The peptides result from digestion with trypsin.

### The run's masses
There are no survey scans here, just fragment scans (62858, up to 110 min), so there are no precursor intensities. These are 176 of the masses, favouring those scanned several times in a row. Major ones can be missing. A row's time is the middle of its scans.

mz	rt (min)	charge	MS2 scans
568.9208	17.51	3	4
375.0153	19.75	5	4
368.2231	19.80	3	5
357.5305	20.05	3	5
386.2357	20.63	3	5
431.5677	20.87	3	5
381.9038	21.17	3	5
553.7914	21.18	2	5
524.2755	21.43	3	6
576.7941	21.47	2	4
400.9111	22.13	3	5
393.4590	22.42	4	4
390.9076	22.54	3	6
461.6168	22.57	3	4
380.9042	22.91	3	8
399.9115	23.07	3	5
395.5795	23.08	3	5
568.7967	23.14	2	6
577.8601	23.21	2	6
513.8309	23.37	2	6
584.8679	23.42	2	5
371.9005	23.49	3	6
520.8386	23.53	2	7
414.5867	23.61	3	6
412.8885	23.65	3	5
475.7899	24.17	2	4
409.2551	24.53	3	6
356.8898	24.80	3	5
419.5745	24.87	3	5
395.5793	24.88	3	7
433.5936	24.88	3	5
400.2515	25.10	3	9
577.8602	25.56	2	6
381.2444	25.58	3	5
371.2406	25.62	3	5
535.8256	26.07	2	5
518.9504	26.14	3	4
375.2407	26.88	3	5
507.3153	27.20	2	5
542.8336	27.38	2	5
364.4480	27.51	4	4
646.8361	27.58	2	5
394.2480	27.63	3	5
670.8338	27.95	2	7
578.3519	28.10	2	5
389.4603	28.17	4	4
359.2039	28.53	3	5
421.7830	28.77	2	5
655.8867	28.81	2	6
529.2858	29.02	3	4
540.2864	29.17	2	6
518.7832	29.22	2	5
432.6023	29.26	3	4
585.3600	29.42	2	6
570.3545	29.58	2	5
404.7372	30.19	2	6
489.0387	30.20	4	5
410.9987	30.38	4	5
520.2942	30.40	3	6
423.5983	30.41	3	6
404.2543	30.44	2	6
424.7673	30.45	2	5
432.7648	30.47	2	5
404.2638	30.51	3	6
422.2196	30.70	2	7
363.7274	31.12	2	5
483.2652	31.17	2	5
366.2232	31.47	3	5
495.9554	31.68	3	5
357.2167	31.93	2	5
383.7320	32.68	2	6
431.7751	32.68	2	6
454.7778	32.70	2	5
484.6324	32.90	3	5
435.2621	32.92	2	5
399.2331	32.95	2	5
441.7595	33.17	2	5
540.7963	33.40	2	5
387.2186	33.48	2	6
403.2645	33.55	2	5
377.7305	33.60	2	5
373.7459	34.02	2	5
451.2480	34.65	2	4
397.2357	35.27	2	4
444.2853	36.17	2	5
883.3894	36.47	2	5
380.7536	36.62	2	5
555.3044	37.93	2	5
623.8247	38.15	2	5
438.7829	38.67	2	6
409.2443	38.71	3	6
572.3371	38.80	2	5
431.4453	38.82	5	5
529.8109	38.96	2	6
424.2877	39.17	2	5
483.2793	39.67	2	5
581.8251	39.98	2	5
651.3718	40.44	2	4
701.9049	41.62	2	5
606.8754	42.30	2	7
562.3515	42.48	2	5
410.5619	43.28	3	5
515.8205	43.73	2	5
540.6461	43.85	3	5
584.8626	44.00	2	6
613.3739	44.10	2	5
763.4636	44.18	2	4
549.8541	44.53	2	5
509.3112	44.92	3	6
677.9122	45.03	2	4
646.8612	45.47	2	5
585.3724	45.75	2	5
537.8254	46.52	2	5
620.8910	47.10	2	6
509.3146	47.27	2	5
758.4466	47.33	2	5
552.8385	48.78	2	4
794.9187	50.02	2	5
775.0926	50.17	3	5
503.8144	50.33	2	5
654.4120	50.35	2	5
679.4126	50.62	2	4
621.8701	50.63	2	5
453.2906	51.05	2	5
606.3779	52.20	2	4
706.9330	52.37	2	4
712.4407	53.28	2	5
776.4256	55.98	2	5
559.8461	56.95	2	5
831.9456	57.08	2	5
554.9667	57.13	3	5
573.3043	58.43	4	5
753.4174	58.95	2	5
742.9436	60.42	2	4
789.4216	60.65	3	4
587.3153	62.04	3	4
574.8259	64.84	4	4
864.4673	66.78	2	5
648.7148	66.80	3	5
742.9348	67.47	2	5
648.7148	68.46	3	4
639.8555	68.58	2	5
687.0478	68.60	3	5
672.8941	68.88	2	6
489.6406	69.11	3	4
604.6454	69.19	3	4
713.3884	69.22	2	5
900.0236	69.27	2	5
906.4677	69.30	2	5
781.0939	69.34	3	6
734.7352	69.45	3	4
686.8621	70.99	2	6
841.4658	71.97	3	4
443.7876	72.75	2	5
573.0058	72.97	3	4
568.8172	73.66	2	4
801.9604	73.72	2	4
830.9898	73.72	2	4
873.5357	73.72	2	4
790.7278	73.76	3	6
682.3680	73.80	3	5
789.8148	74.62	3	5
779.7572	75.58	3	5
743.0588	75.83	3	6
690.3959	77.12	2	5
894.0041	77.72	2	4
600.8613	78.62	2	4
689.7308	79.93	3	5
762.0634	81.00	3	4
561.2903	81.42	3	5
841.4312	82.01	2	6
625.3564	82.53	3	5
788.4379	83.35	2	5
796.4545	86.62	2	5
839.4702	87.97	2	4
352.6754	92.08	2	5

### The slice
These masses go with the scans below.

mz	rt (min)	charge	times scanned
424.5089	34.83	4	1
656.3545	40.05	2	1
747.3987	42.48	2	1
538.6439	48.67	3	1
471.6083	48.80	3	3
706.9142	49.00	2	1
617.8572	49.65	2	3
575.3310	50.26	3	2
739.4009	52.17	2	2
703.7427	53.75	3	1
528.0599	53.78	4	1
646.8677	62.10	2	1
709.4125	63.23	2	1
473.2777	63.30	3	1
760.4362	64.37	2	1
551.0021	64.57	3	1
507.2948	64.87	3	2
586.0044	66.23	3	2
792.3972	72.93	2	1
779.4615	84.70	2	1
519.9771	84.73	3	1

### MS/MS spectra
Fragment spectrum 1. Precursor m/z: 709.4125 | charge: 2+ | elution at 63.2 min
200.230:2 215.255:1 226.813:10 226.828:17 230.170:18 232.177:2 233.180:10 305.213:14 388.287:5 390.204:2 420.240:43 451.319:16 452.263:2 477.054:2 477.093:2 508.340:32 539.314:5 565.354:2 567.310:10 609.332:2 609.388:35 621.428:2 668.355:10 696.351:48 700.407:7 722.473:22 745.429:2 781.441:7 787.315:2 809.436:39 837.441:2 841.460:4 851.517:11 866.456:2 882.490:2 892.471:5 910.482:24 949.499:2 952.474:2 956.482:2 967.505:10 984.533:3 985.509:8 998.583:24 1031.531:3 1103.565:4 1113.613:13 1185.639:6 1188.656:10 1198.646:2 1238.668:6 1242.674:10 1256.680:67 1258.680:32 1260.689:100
Fragment assignments:
y1 +K[TMTpro]	451.319
y2 +G	508.340
y3 +T	609.388
y4 +L	722.473
y5 +E	851.517
y6 +F	998.583
b1 +[TMTpro]-D	420.240
b2 +F	567.310
b3 +E	696.351
b4 +L	809.436
b5 +T	910.482
b6 +G	967.505
b5-H2O	892.471
b6-H2O	949.499
a2	539.314
a3	668.355
a4	781.441
a5	882.490
prec-H2O++	700.407
internal-FEL	390.204
tag ion	305.213
Peptide matches:
1. [TMTpro]-DFELTGK[TMTpro] [99%]

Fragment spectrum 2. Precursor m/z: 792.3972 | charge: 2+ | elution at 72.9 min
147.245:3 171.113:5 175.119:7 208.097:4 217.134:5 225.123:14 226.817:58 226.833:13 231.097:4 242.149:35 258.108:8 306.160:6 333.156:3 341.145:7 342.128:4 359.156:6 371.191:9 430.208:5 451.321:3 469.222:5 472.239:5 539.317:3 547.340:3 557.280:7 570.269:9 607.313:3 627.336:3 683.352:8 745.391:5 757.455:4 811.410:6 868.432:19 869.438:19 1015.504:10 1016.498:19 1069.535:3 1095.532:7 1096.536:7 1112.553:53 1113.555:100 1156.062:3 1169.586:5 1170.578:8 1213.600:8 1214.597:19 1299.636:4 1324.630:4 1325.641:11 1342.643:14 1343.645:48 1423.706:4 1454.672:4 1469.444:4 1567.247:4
Fragment assignments:
y1 +R	175.119
y2 +M	306.160
y3 +Y	469.222
y4 +T	570.269
y5 +L	683.352
y6 +Q	811.410
y7 +G	868.432
y8 +F	1015.504
y9 +P	1112.553
y10 +T	1213.600
y11 +E	1342.643
b2 +LQ	242.149
b3 +E	371.191
b4 +T	472.239
y9-NH3	1095.532
y11-H2O	1324.630
b2-NH3	225.123
internal-FGQ	333.156
internal-QET-H2O	341.145
internal-QET	359.156
internal-PFGQ	430.208
y7 13C	869.438
y9-NH3 13C	1096.536
Peptide matches:
1. LQETPFGQLTYMR [99%]

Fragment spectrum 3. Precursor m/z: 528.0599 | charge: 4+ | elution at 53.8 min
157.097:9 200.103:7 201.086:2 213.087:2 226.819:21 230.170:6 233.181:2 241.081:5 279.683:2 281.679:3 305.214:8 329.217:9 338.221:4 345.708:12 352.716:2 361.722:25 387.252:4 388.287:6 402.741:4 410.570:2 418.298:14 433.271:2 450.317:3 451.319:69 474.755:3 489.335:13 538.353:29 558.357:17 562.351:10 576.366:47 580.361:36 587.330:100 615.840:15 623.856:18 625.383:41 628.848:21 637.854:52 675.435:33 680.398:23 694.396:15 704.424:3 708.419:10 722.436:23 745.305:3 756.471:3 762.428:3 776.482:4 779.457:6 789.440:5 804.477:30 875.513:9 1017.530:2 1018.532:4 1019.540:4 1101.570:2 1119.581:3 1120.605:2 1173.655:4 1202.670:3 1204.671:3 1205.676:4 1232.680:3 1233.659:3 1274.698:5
Fragment assignments:
y1 +K[TMTpro]	451.319
y2 +S	538.353
y3 +S	625.383
y4 +P	722.436
y4++	361.722
b1 +[TMTpro]-Q	433.271
b4++ +AIR	387.252
b8	1173.655
b8++	587.330
b9 +T	1274.698
b9++	637.854
b10++ +L	694.396
y4-H2O	704.424
y4-H2O++	352.716
b4-NH3	756.471
b9-H2O++	628.848
tag ion	305.214
Peptide matches:
1. [TMTpro]-QAIRVEGDTLPSSK[TMTpro] [99%]

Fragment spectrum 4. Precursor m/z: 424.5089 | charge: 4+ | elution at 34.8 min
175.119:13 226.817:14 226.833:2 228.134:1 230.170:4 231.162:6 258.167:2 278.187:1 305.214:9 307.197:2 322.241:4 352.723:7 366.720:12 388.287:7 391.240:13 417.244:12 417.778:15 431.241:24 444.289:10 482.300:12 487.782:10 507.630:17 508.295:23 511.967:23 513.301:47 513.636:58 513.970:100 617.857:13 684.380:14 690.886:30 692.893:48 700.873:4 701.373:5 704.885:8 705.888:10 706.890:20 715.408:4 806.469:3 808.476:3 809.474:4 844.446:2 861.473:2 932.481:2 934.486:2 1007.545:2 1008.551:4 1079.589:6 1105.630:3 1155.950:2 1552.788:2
Fragment assignments:
y1 +R	175.119
y4++ +LNK[TMTpro]	417.778
y5++ +E	482.300
y8++ +AAE	617.857
b1++ +[TMTpro]-R	231.162
b4++ +AAE	366.720
b5 +E	861.473
b5++	431.241
b6++ +L	487.782
y3-NH3++	352.723
b2-NH3++	258.167
b4-NH3	715.408
b5-NH3	844.446
tag ion	305.214
Peptide matches:
1. [TMTpro]-RAAEELNK[TMTpro]R [99%]

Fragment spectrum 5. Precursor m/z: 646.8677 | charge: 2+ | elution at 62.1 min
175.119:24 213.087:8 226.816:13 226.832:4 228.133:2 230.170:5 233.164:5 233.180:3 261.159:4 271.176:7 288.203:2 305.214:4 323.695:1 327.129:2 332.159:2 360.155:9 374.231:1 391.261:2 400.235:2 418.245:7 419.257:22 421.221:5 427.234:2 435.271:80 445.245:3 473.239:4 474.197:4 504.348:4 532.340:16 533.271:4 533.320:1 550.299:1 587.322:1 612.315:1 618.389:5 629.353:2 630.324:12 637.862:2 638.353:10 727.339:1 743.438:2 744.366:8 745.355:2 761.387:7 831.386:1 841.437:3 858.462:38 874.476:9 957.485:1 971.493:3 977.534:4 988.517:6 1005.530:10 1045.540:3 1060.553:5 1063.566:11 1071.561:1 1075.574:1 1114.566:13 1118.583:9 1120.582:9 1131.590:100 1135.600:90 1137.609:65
Fragment assignments:
y1 +R	175.119
y2 +I	288.203
y3 +F	435.271
y4 +D	550.299
y6 +NP	761.387
y7 +I	874.476
b1 +[TMTpro]-N	419.257
b2 +I	532.340
b4 +NP	743.438
b5 +D	858.462
b6 +F	1005.530
y2-NH3	271.176
y3-NH3	418.245
y4-NH3	533.271
y5-NH3	630.324
y6-NH3	744.366
b3-NH3	629.353
b5-NH3	841.437
a1	391.261
a2	504.348
a3	618.389
a6	977.534
prec-H2O++	637.862
prec-NH3++	638.353
internal-PD	213.087
internal-IN	228.133
internal-FI-CO	233.164
internal-FI	261.159
internal-NPD	327.129
internal-PDF	360.155
internal-PDFI	473.239
internal-NPDF	474.197
tag ion	305.214
Peptide matches:
1. [TMTpro]-NINPDFIR [99%]

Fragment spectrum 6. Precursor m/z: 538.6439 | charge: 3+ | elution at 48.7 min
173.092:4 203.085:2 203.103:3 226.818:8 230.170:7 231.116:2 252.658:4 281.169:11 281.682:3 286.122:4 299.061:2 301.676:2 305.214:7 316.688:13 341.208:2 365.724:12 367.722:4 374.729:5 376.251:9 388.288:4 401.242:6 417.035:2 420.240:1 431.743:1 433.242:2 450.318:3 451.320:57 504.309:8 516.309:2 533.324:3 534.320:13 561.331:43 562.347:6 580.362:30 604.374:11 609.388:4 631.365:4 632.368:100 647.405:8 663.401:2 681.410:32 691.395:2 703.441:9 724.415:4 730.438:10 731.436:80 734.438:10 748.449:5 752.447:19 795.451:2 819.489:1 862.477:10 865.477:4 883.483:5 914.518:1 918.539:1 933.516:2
Fragment assignments:
y1 +K[TMTpro]	451.320
y2 +E	580.362
y3 +T	681.410
y3++	341.208
y4 +A	752.447
y5 +M	883.483
b1 +[TMTpro]-A	376.251
b2 +Q	504.309
b3 +G	561.331
b4 +A	632.368
b5 +V	731.436
b6 +M	862.477
b7 +A	933.516
y2-H2O	562.347
y2-H2O++	281.682
y3-H2O	663.401
y4-H2O	734.438
y4-H2O++	367.722
y5-H2O	865.477
y5-H2O++	433.242
a4	604.374
a5	703.441
internal-AT	173.092
internal-MA	203.085
internal-VM	231.116
tag ion	305.214
Peptide matches:
1. [TMTpro]-AQGAVMATEK[TMTpro] [99%]

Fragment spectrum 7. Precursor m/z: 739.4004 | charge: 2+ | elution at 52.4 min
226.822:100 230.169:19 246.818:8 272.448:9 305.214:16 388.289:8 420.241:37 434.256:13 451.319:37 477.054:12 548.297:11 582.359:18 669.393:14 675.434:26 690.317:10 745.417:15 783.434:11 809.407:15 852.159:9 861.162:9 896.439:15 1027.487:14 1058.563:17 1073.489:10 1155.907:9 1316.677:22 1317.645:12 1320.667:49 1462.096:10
Fragment assignments:
y1 +K[TMTpro]	451.319
y2 +M	582.359
y3 +S	669.393
y4 +N	783.434
y6 +QF	1058.563
b1 +[TMTpro]-D	420.241
b2 +Q	548.297
b4 +FN	809.407
b5 +S	896.439
b6 +M	1027.487
tag ion	305.214
Peptide matches:
1. [TMTpro]-DQFNSMK[TMTpro] [99%]

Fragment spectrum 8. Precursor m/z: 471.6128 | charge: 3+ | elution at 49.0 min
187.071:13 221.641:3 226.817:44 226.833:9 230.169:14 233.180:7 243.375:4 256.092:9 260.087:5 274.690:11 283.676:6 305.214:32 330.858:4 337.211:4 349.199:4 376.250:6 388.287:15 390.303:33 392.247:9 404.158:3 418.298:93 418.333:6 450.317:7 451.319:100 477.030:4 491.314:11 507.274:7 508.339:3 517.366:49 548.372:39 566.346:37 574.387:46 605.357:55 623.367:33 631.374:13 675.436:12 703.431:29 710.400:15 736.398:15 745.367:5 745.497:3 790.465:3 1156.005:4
Fragment assignments:
y1 +K[TMTpro]	451.319
y2 +D	566.346
y2++	283.676
y3 +G	623.367
y4 +S	710.400
b1 +[TMTpro]-I	418.298
b2 +V	517.366
b3 +G	574.387
b4 +E	703.431
b5 +S	790.465
y3-H2O	605.357
a1	390.303
a4	675.436
internal-GE	187.071
internal-SGD	260.087
tag ion	305.214
Peptide matches:
1. [TMTpro]-IVGESGDK[TMTpro] [99%]

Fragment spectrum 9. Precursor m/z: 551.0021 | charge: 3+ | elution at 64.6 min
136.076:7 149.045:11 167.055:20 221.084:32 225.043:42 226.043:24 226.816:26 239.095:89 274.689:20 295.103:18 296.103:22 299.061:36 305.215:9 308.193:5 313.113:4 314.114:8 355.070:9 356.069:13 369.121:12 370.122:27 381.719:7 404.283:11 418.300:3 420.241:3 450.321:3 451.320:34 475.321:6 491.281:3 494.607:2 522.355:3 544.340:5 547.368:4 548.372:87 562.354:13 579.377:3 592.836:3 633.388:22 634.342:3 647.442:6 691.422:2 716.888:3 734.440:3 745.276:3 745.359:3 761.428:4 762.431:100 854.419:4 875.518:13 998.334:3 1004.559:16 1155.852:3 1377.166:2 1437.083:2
Fragment assignments:
y1 +K[TMTpro]	451.320
y2 +P	548.372
y2++	274.689
y3 +V	647.442
b1 +[TMTpro]-V	404.283
b2 +A	475.321
b3 +S	562.354
b4 +A	633.388
b5 +E	762.431
b6 +I	875.518
b7 +E	1004.559
b3-H2O	544.340
a5	734.440
tag ion	305.215
Peptide matches:
1. [TMTpro]-VASAEIEVPK[TMTpro] [99%]

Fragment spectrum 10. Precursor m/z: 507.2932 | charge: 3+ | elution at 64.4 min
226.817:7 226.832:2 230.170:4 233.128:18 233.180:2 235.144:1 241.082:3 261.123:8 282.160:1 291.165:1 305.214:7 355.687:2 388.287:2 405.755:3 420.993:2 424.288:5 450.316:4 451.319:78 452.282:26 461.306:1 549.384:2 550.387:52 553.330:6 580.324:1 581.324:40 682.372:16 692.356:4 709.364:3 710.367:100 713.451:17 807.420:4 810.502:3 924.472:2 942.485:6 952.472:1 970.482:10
Fragment assignments:
y1 +K[TMTpro]	451.319
y2 +V	550.387
y3 +Y	713.451
y4 +P	810.502
y4++	405.755
b1 +[TMTpro]-F	452.282
b2 +E	581.324
b3 +E	710.367
b4 +P	807.420
b5 +Y	970.482
b3-H2O	692.356
b5-H2O	952.472
a1	424.288
a2	553.330
a3	682.372
a5	942.485
internal-PY-CO	233.128
internal-PY	261.123
tag ion	305.214
Peptide matches:
1. [TMTpro]-FEEPYVK[TMTpro] [99%]

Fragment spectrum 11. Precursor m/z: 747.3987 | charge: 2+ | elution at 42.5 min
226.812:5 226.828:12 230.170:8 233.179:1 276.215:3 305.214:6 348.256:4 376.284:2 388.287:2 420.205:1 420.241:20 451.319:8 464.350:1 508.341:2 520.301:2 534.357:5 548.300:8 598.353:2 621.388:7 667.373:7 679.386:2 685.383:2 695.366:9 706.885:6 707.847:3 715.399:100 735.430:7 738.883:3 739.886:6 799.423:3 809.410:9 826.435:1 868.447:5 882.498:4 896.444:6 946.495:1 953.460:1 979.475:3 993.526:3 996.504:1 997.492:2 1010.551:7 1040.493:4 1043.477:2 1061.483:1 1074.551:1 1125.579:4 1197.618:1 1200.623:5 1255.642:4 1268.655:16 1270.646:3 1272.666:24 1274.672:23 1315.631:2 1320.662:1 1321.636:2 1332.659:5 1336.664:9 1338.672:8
Relative to scan 7, the neutral mass is about 16.00 Da heavier. Shared peaks include that scan's b1, b2, b4, b5 and y1. Shifted by that mass: that scan's b6 to 1043.477, y2 to 598.353, y3 to 685.383, y4 to 799.423, y6 to 1074.551.
Fragment assignments:
y1 +K[TMTpro]	451.319
y2 +M[Oxidation]	598.353
y3 +S	685.383
y4 +N	799.423
y5 +F	946.495
y6 +Q	1074.551
b1 +[TMTpro]-D	420.241
b2 +Q	548.300
b3 +F	695.366
b4 +N	809.410
b5 +S	896.444
b6 +M[Oxidation]	1043.477
y2-CH4SO	534.357
y3-CH4SO	621.388
y4-CH4SO	735.430
y5-CH4SO	882.498
y6-CH4SO	1010.551
b6-CH4SO	979.475
a2	520.301
a3	667.373
a5	868.447
prec-CH4SO++	715.399
prec-NH3++	738.883
tag ion	305.214
Peptide matches:
1. [TMTpro]-DQFNSM[Oxidation]K[TMTpro] [99%]

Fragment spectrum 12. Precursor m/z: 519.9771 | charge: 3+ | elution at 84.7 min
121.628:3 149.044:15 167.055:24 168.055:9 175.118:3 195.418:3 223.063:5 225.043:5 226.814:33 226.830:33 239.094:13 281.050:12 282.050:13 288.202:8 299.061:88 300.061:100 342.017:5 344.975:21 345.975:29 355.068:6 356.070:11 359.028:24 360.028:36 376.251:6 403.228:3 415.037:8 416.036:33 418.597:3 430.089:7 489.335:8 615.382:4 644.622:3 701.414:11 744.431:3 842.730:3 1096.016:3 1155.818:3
Fragment assignments:
y1 +R	175.118
y2 +L	288.202
y3 +D	403.228
y5 +VI	615.382
b1 +[TMTpro]-A	376.251
b2 +L	489.335
b4 +PD	701.414
Peptide matches:
1. [TMTpro]-ALPDIEVIDLR [90%]

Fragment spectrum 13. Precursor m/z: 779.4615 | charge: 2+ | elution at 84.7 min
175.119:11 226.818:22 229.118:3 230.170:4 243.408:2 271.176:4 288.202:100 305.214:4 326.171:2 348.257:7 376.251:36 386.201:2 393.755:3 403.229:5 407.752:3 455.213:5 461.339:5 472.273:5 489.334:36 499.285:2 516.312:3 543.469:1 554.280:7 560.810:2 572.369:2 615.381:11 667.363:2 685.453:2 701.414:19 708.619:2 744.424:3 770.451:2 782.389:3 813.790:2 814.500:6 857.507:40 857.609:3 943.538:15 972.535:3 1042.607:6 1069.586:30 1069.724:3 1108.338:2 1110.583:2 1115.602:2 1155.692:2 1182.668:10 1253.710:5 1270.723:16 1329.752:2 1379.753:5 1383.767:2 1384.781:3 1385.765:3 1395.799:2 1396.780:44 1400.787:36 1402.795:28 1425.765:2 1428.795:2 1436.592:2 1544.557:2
The same neutral mass as scan 12, at another charge and at about the same time. Shared peaks include scan 12's b1, b2, b4, y1, y2, y3 and y5.
Fragment assignments:
y1 +R	175.119
y2 +L	288.202
y3 +D	403.229
y4 +I	516.312
y5 +V	615.381
y6 +E	744.424
y7 +I	857.507
y8 +D	972.535
y9 +P	1069.586
y10 +L	1182.668
b1 +[TMTpro]-A	376.251
b2 +L	489.334
b4 +PD	701.414
b5 +I	814.500
b6 +E	943.538
b7 +V	1042.607
b8 +I	1155.692
b9 +D	1270.723
y2-NH3	271.176
y3-NH3	386.201
y4-NH3	499.285
a1	348.257
a2	461.339
prec-H2O++	770.451
internal-DI	229.118
internal-LPD	326.171
internal-PDIE	455.213
internal-PDIEV	554.280
internal-PDIEVI	667.363
tag ion	305.214
Peptide matches:
1. [TMTpro]-ALPDIEVIDLR [99%]

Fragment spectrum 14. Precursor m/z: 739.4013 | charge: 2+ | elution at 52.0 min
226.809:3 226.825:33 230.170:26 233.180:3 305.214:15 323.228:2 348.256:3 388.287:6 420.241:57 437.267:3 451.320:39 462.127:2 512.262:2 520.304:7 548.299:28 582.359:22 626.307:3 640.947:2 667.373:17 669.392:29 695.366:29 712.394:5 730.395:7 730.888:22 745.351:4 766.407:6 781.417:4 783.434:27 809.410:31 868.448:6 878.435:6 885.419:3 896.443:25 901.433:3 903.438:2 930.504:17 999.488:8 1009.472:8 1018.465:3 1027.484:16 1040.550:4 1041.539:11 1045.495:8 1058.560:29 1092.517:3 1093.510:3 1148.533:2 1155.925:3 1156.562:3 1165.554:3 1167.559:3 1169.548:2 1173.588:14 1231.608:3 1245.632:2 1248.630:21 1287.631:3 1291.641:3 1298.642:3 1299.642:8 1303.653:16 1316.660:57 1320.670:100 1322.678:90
Same precursor as scan 7 and at about the same time. The peaks in common include scan 7's b4, b5, b6, y1, y2, y3, y4 and y6.
Fragment assignments:
y1 +K[TMTpro]	451.320
y2 +M	582.359
y3 +S	669.392
y4 +N	783.434
y5 +F	930.504
y6 +Q	1058.560
b1 +[TMTpro]-D	420.241
b2 +Q	548.299
b3 +F	695.366
b4 +N	809.410
b5 +S	896.443
b6 +M	1027.484
y4-NH3	766.407
y6-H2O	1040.550
y6-NH3	1041.539
b5-H2O	878.435
b6-H2O	1009.472
a2	520.304
a3	667.373
a4	781.417
a5	868.448
a6	999.488
prec-H2O++	730.395
prec-NH3++	730.888
tag ion	305.214
Peptide matches:
1. [TMTpro]-DQFNSMK[TMTpro] [99%]

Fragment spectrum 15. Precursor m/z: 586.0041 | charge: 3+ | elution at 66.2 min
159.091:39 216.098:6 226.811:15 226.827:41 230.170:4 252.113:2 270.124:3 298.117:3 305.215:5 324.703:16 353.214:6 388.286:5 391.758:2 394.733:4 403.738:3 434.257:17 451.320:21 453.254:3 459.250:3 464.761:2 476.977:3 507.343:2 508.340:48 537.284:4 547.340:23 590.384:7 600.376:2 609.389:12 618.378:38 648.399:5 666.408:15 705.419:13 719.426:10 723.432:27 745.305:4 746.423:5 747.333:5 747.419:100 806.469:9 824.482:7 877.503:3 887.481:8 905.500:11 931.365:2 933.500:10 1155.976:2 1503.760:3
Fragment assignments:
y1 +K[TMTpro]	451.320
y2 +G	508.340
y3 +T	609.389
y4 +G	666.408
y5 +G	723.432
y6 +T	824.482
b1 +[TMTpro]-E	434.257
b2 +L	547.340
b3 +A	618.378
y4-H2O	648.399
y4-H2O++	324.703
y5-H2O	705.419
y5-H2O++	353.214
y6-H2O	806.469
y6-H2O++	403.738
a3	590.384
internal-TGG	216.098
immonium W	159.091
tag ion	305.215
Peptide matches:
1. [TMTpro]-ELAQWTGGTGK[TMTpro] [90%]

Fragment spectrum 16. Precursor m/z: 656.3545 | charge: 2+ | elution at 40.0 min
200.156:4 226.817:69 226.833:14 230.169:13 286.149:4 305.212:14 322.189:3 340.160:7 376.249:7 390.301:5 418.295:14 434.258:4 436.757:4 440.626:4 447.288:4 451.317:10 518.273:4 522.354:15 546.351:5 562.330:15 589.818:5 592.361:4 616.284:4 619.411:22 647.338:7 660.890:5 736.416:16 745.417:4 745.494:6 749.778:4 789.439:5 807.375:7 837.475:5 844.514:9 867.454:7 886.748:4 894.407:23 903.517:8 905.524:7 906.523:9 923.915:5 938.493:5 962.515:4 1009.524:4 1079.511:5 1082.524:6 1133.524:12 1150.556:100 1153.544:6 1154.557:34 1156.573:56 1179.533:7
Fragment assignments:
y8	807.375
y9 +S	894.407
b1 +[TMTpro]-I	418.295
b3 +SS	592.361
b5 +SG	736.416
b6 +M	867.454
b7 +A	938.493
b8 +A	1009.524
y2-NH3	286.149
y6-NH3	616.284
a1	390.301
tag ion	305.212
Peptide matches:
1. [TMTpro]-ISSSGMAAQR [99%]

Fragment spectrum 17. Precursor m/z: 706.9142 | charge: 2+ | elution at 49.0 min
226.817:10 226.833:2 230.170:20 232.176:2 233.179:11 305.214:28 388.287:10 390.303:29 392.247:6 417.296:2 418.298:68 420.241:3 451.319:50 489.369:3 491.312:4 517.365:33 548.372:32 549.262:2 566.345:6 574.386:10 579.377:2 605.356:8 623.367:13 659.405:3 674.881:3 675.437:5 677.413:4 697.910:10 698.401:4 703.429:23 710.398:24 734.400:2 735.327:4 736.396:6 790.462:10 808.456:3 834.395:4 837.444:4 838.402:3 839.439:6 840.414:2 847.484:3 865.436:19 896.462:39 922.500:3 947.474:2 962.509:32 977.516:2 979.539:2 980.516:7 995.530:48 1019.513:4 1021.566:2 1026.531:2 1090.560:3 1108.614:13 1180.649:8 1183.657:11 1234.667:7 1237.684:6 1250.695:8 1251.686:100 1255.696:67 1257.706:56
The same neutral mass as scan 8, at another charge and at about the same time. The peaks in common include scan 8's b2, b3, b4, b5, y1, y2, y3 and y4.
Fragment assignments:
y1 +K[TMTpro]	451.319
y2 +D	566.345
y3 +G	623.367
y4 +S	710.398
y5 +E	839.439
y6 +G	896.462
y7 +V	995.530
b1 +[TMTpro]-I	418.298
b2 +V	517.365
b3 +G	574.386
b4 +E	703.429
b5 +S	790.462
b6 +G	847.484
b7 +D	962.509
y3-H2O	605.356
y7-H2O	977.516
a1	390.303
a2	489.369
a4	675.437
prec-H2O++	697.910
prec-NH3++	698.401
tag ion	305.214
Peptide matches:
1. [TMTpro]-IVGESGDK[TMTpro] [99%]
Probable second peptide in the scan: [TMTpro]-SVNMEPK[TMTpro], 2+, precursor 706.91. Ions: b2 491.312, y2 548.372, y3 677.413, b4 736.396, y4 808.456, b5 865.436, y5 922.500, y6 1021.566

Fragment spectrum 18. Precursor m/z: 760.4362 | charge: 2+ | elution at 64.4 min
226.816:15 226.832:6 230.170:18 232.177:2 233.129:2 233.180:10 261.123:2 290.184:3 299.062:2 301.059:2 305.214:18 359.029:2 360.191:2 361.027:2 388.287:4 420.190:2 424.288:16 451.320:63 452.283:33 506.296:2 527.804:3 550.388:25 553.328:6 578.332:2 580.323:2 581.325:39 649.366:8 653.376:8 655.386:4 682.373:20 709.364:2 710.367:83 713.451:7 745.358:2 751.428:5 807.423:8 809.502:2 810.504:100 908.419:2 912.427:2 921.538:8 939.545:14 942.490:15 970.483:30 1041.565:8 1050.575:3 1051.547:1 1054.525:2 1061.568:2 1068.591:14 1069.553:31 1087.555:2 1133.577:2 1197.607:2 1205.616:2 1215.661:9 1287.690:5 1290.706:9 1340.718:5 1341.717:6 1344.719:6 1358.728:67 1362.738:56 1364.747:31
Same neutral mass as scan 10, at another charge and at about the same time. The peaks in common include scan 10's b2, b3, b4, b5, y1, y2, y3 and y4.
Fragment assignments:
y1 +K[TMTpro]	451.320
y2 +V	550.388
y3 +Y	713.451
y4 +P	810.504
y5 +E	939.545
y6 +E	1068.591
b1 +[TMTpro]-F	452.283
b2 +E	581.325
b3 +E	710.367
b4 +P	807.423
b5 +Y	970.483
b6 +V	1069.553
y5-H2O	921.538
y6-H2O	1050.575
b6-H2O	1051.547
a1	424.288
a2	553.328
a3	682.373
a5	942.490
prec-H2O++	751.428
internal-PY-CO	233.129
internal-PY	261.123
internal-PYV	360.191
tag ion	305.214
Peptide matches:
1. [TMTpro]-FEEPYVK[TMTpro] [99%]

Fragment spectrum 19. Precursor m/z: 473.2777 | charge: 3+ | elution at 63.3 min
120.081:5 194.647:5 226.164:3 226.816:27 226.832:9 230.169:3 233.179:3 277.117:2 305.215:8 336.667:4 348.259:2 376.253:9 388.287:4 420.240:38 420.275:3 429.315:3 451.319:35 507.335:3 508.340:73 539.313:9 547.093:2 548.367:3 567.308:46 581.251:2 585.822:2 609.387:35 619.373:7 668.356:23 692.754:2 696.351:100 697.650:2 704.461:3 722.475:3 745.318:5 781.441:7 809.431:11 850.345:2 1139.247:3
The same neutral mass as scan 1, at another charge and at about the same time. Shared peaks include that scan's b1, b2, b3, b4, y1, y2, y3 and y4.
Fragment assignments:
y1 +K[TMTpro]	451.319
y1++	226.164
y2 +G	508.340
y3 +T	609.387
y4 +L	722.475
b1 +[TMTpro]-D	420.240
b2 +F	567.308
b3 +E	696.351
b4 +L	809.431
y4-H2O	704.461
a2	539.313
a3	668.356
a4	781.441
internal-FE	277.117
immonium F	120.081
tag ion	305.215
Peptide matches:
1. [TMTpro]-DFELTGK[TMTpro] [99%]

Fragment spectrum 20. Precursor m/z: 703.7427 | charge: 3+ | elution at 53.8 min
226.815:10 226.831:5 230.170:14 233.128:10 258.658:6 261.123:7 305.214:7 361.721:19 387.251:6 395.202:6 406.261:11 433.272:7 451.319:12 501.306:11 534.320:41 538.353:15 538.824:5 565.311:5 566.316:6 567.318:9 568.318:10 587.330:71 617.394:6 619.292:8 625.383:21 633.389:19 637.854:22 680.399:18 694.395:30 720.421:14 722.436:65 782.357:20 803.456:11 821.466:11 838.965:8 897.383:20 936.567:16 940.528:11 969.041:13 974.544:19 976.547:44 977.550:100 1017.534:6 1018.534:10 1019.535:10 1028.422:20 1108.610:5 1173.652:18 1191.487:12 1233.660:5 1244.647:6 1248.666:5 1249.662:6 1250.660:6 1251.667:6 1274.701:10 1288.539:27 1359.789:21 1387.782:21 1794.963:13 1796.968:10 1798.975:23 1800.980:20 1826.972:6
Same neutral mass as scan 3, in a different charge state and at about the same time. Recurring here: that scan's b9, b9++, b10++, y1, y2, y3, y4 and y4++.
Fragment assignments:
y1 +K[TMTpro]	451.319
y2 +S	538.353
y3 +S	625.383
y4 +P	722.436
y4++	361.721
y6 +TL	936.567
y8 +GD	1108.610
y12++	803.456
b1 +[TMTpro]-Q	433.272
b3 +AI	617.394
b4++ +R	387.251
b6++ +VE	501.306
b8 +GD	1173.652
b8++	587.330
b9 +T	1274.701
b9++	637.854
b10 +L	1387.782
b10++	694.395
a10	1359.789
tag ion	305.214
Peptide matches:
1. [TMTpro]-QAIRVEGDTLPSSK[TMTpro] [99%]
Probable second peptide in the scan: [TMTpro]-TQVSTPYMDYSHGYR, 3+, precursor 703.67. Ions: y3 395.202, b2 534.320, y5 619.292, b3 633.389, b4 720.421, y6 782.357, b5 821.466, y7 897.383, y8 1028.422, y9 1191.487, y10 1288.539

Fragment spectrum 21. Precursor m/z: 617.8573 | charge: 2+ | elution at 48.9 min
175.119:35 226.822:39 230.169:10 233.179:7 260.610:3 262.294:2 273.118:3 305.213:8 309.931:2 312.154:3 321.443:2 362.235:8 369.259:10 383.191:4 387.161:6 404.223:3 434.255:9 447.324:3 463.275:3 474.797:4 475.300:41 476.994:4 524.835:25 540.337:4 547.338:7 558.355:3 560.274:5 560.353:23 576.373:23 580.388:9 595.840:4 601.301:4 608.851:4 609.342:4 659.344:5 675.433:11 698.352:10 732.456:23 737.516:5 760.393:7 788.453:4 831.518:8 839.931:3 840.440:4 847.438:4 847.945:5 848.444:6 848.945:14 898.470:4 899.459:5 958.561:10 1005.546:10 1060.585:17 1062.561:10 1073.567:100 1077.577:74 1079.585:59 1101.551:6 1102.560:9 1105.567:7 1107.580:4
Fragment assignments:
y1 +R	175.119
y5	560.274
y6 +V	659.344
y7 +T	760.393
b1 +[TMTpro]-G	362.235
b4 +LTV	675.433
b5 +G	732.456
b6 +V	831.518
b8 +ND	1060.585
y2-NH3	273.118
y3-NH3	387.161
b3-H2O	558.355
a2	447.324
prec-H2O++	608.851
prec-NH3++	609.342
tag ion	305.213
Peptide matches:
1. [TMTpro]-GLTVGVNDR [99%]

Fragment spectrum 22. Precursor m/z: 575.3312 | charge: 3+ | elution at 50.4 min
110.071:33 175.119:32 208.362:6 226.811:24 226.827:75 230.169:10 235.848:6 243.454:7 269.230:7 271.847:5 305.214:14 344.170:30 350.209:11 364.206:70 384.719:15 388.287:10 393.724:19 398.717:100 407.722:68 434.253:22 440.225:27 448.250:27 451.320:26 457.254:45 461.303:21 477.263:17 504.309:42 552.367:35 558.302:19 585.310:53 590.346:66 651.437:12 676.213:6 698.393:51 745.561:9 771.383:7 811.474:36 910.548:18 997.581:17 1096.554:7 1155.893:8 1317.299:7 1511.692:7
Fragment assignments:
y1 +R	175.119
y4 +PGQ	457.254
y6 +GA	585.310
y7 +L	698.393
y8 +I	811.474
y9 +V	910.548
y10 +S	997.581
b2 +[TMTpro]-GV	461.303
b3 +E	590.346
b4++ +H	364.206
b5++ +S	407.722
y4-NH3	440.225
b5-H2O++	398.717
b6-H2O++	448.250
immonium H	110.071
tag ion	305.214
Peptide matches:
1. [TMTpro]-GVEHSVILGAPGQR [99%]

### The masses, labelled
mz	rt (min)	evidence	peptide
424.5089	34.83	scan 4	[TMTpro]-RAAEELNK[TMTpro]R
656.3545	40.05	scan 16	[TMTpro]-ISSSGMAAQR
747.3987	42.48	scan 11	[TMTpro]-DQFNSM[Oxidation]K[TMTpro]
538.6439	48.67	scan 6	[TMTpro]-AQGAVMATEK[TMTpro]
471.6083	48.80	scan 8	[TMTpro]-IVGESGDK[TMTpro]
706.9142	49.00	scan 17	[TMTpro]-IVGESGDK[TMTpro]
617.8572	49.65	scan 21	[TMTpro]-GLTVGVNDR
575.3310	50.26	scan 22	[TMTpro]-GVEHSVILGAPGQR
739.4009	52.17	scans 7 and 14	[TMTpro]-DQFNSMK[TMTpro]
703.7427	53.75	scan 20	[TMTpro]-QAIRVEGDTLPSSK[TMTpro]
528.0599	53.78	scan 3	[TMTpro]-QAIRVEGDTLPSSK[TMTpro]
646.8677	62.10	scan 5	[TMTpro]-NINPDFIR
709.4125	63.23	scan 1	[TMTpro]-DFELTGK[TMTpro]
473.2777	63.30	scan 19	[TMTpro]-DFELTGK[TMTpro]
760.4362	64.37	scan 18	[TMTpro]-FEEPYVK[TMTpro]
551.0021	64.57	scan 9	[TMTpro]-VASAEIEVPK[TMTpro]
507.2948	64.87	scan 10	[TMTpro]-FEEPYVK[TMTpro]
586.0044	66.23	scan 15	[TMTpro]-ELAQWTGGTGK[TMTpro]
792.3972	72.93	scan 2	LQETPFGQLTYMR
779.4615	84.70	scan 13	[TMTpro]-ALPDIEVIDLR
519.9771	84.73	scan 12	[TMTpro]-ALPDIEVIDLR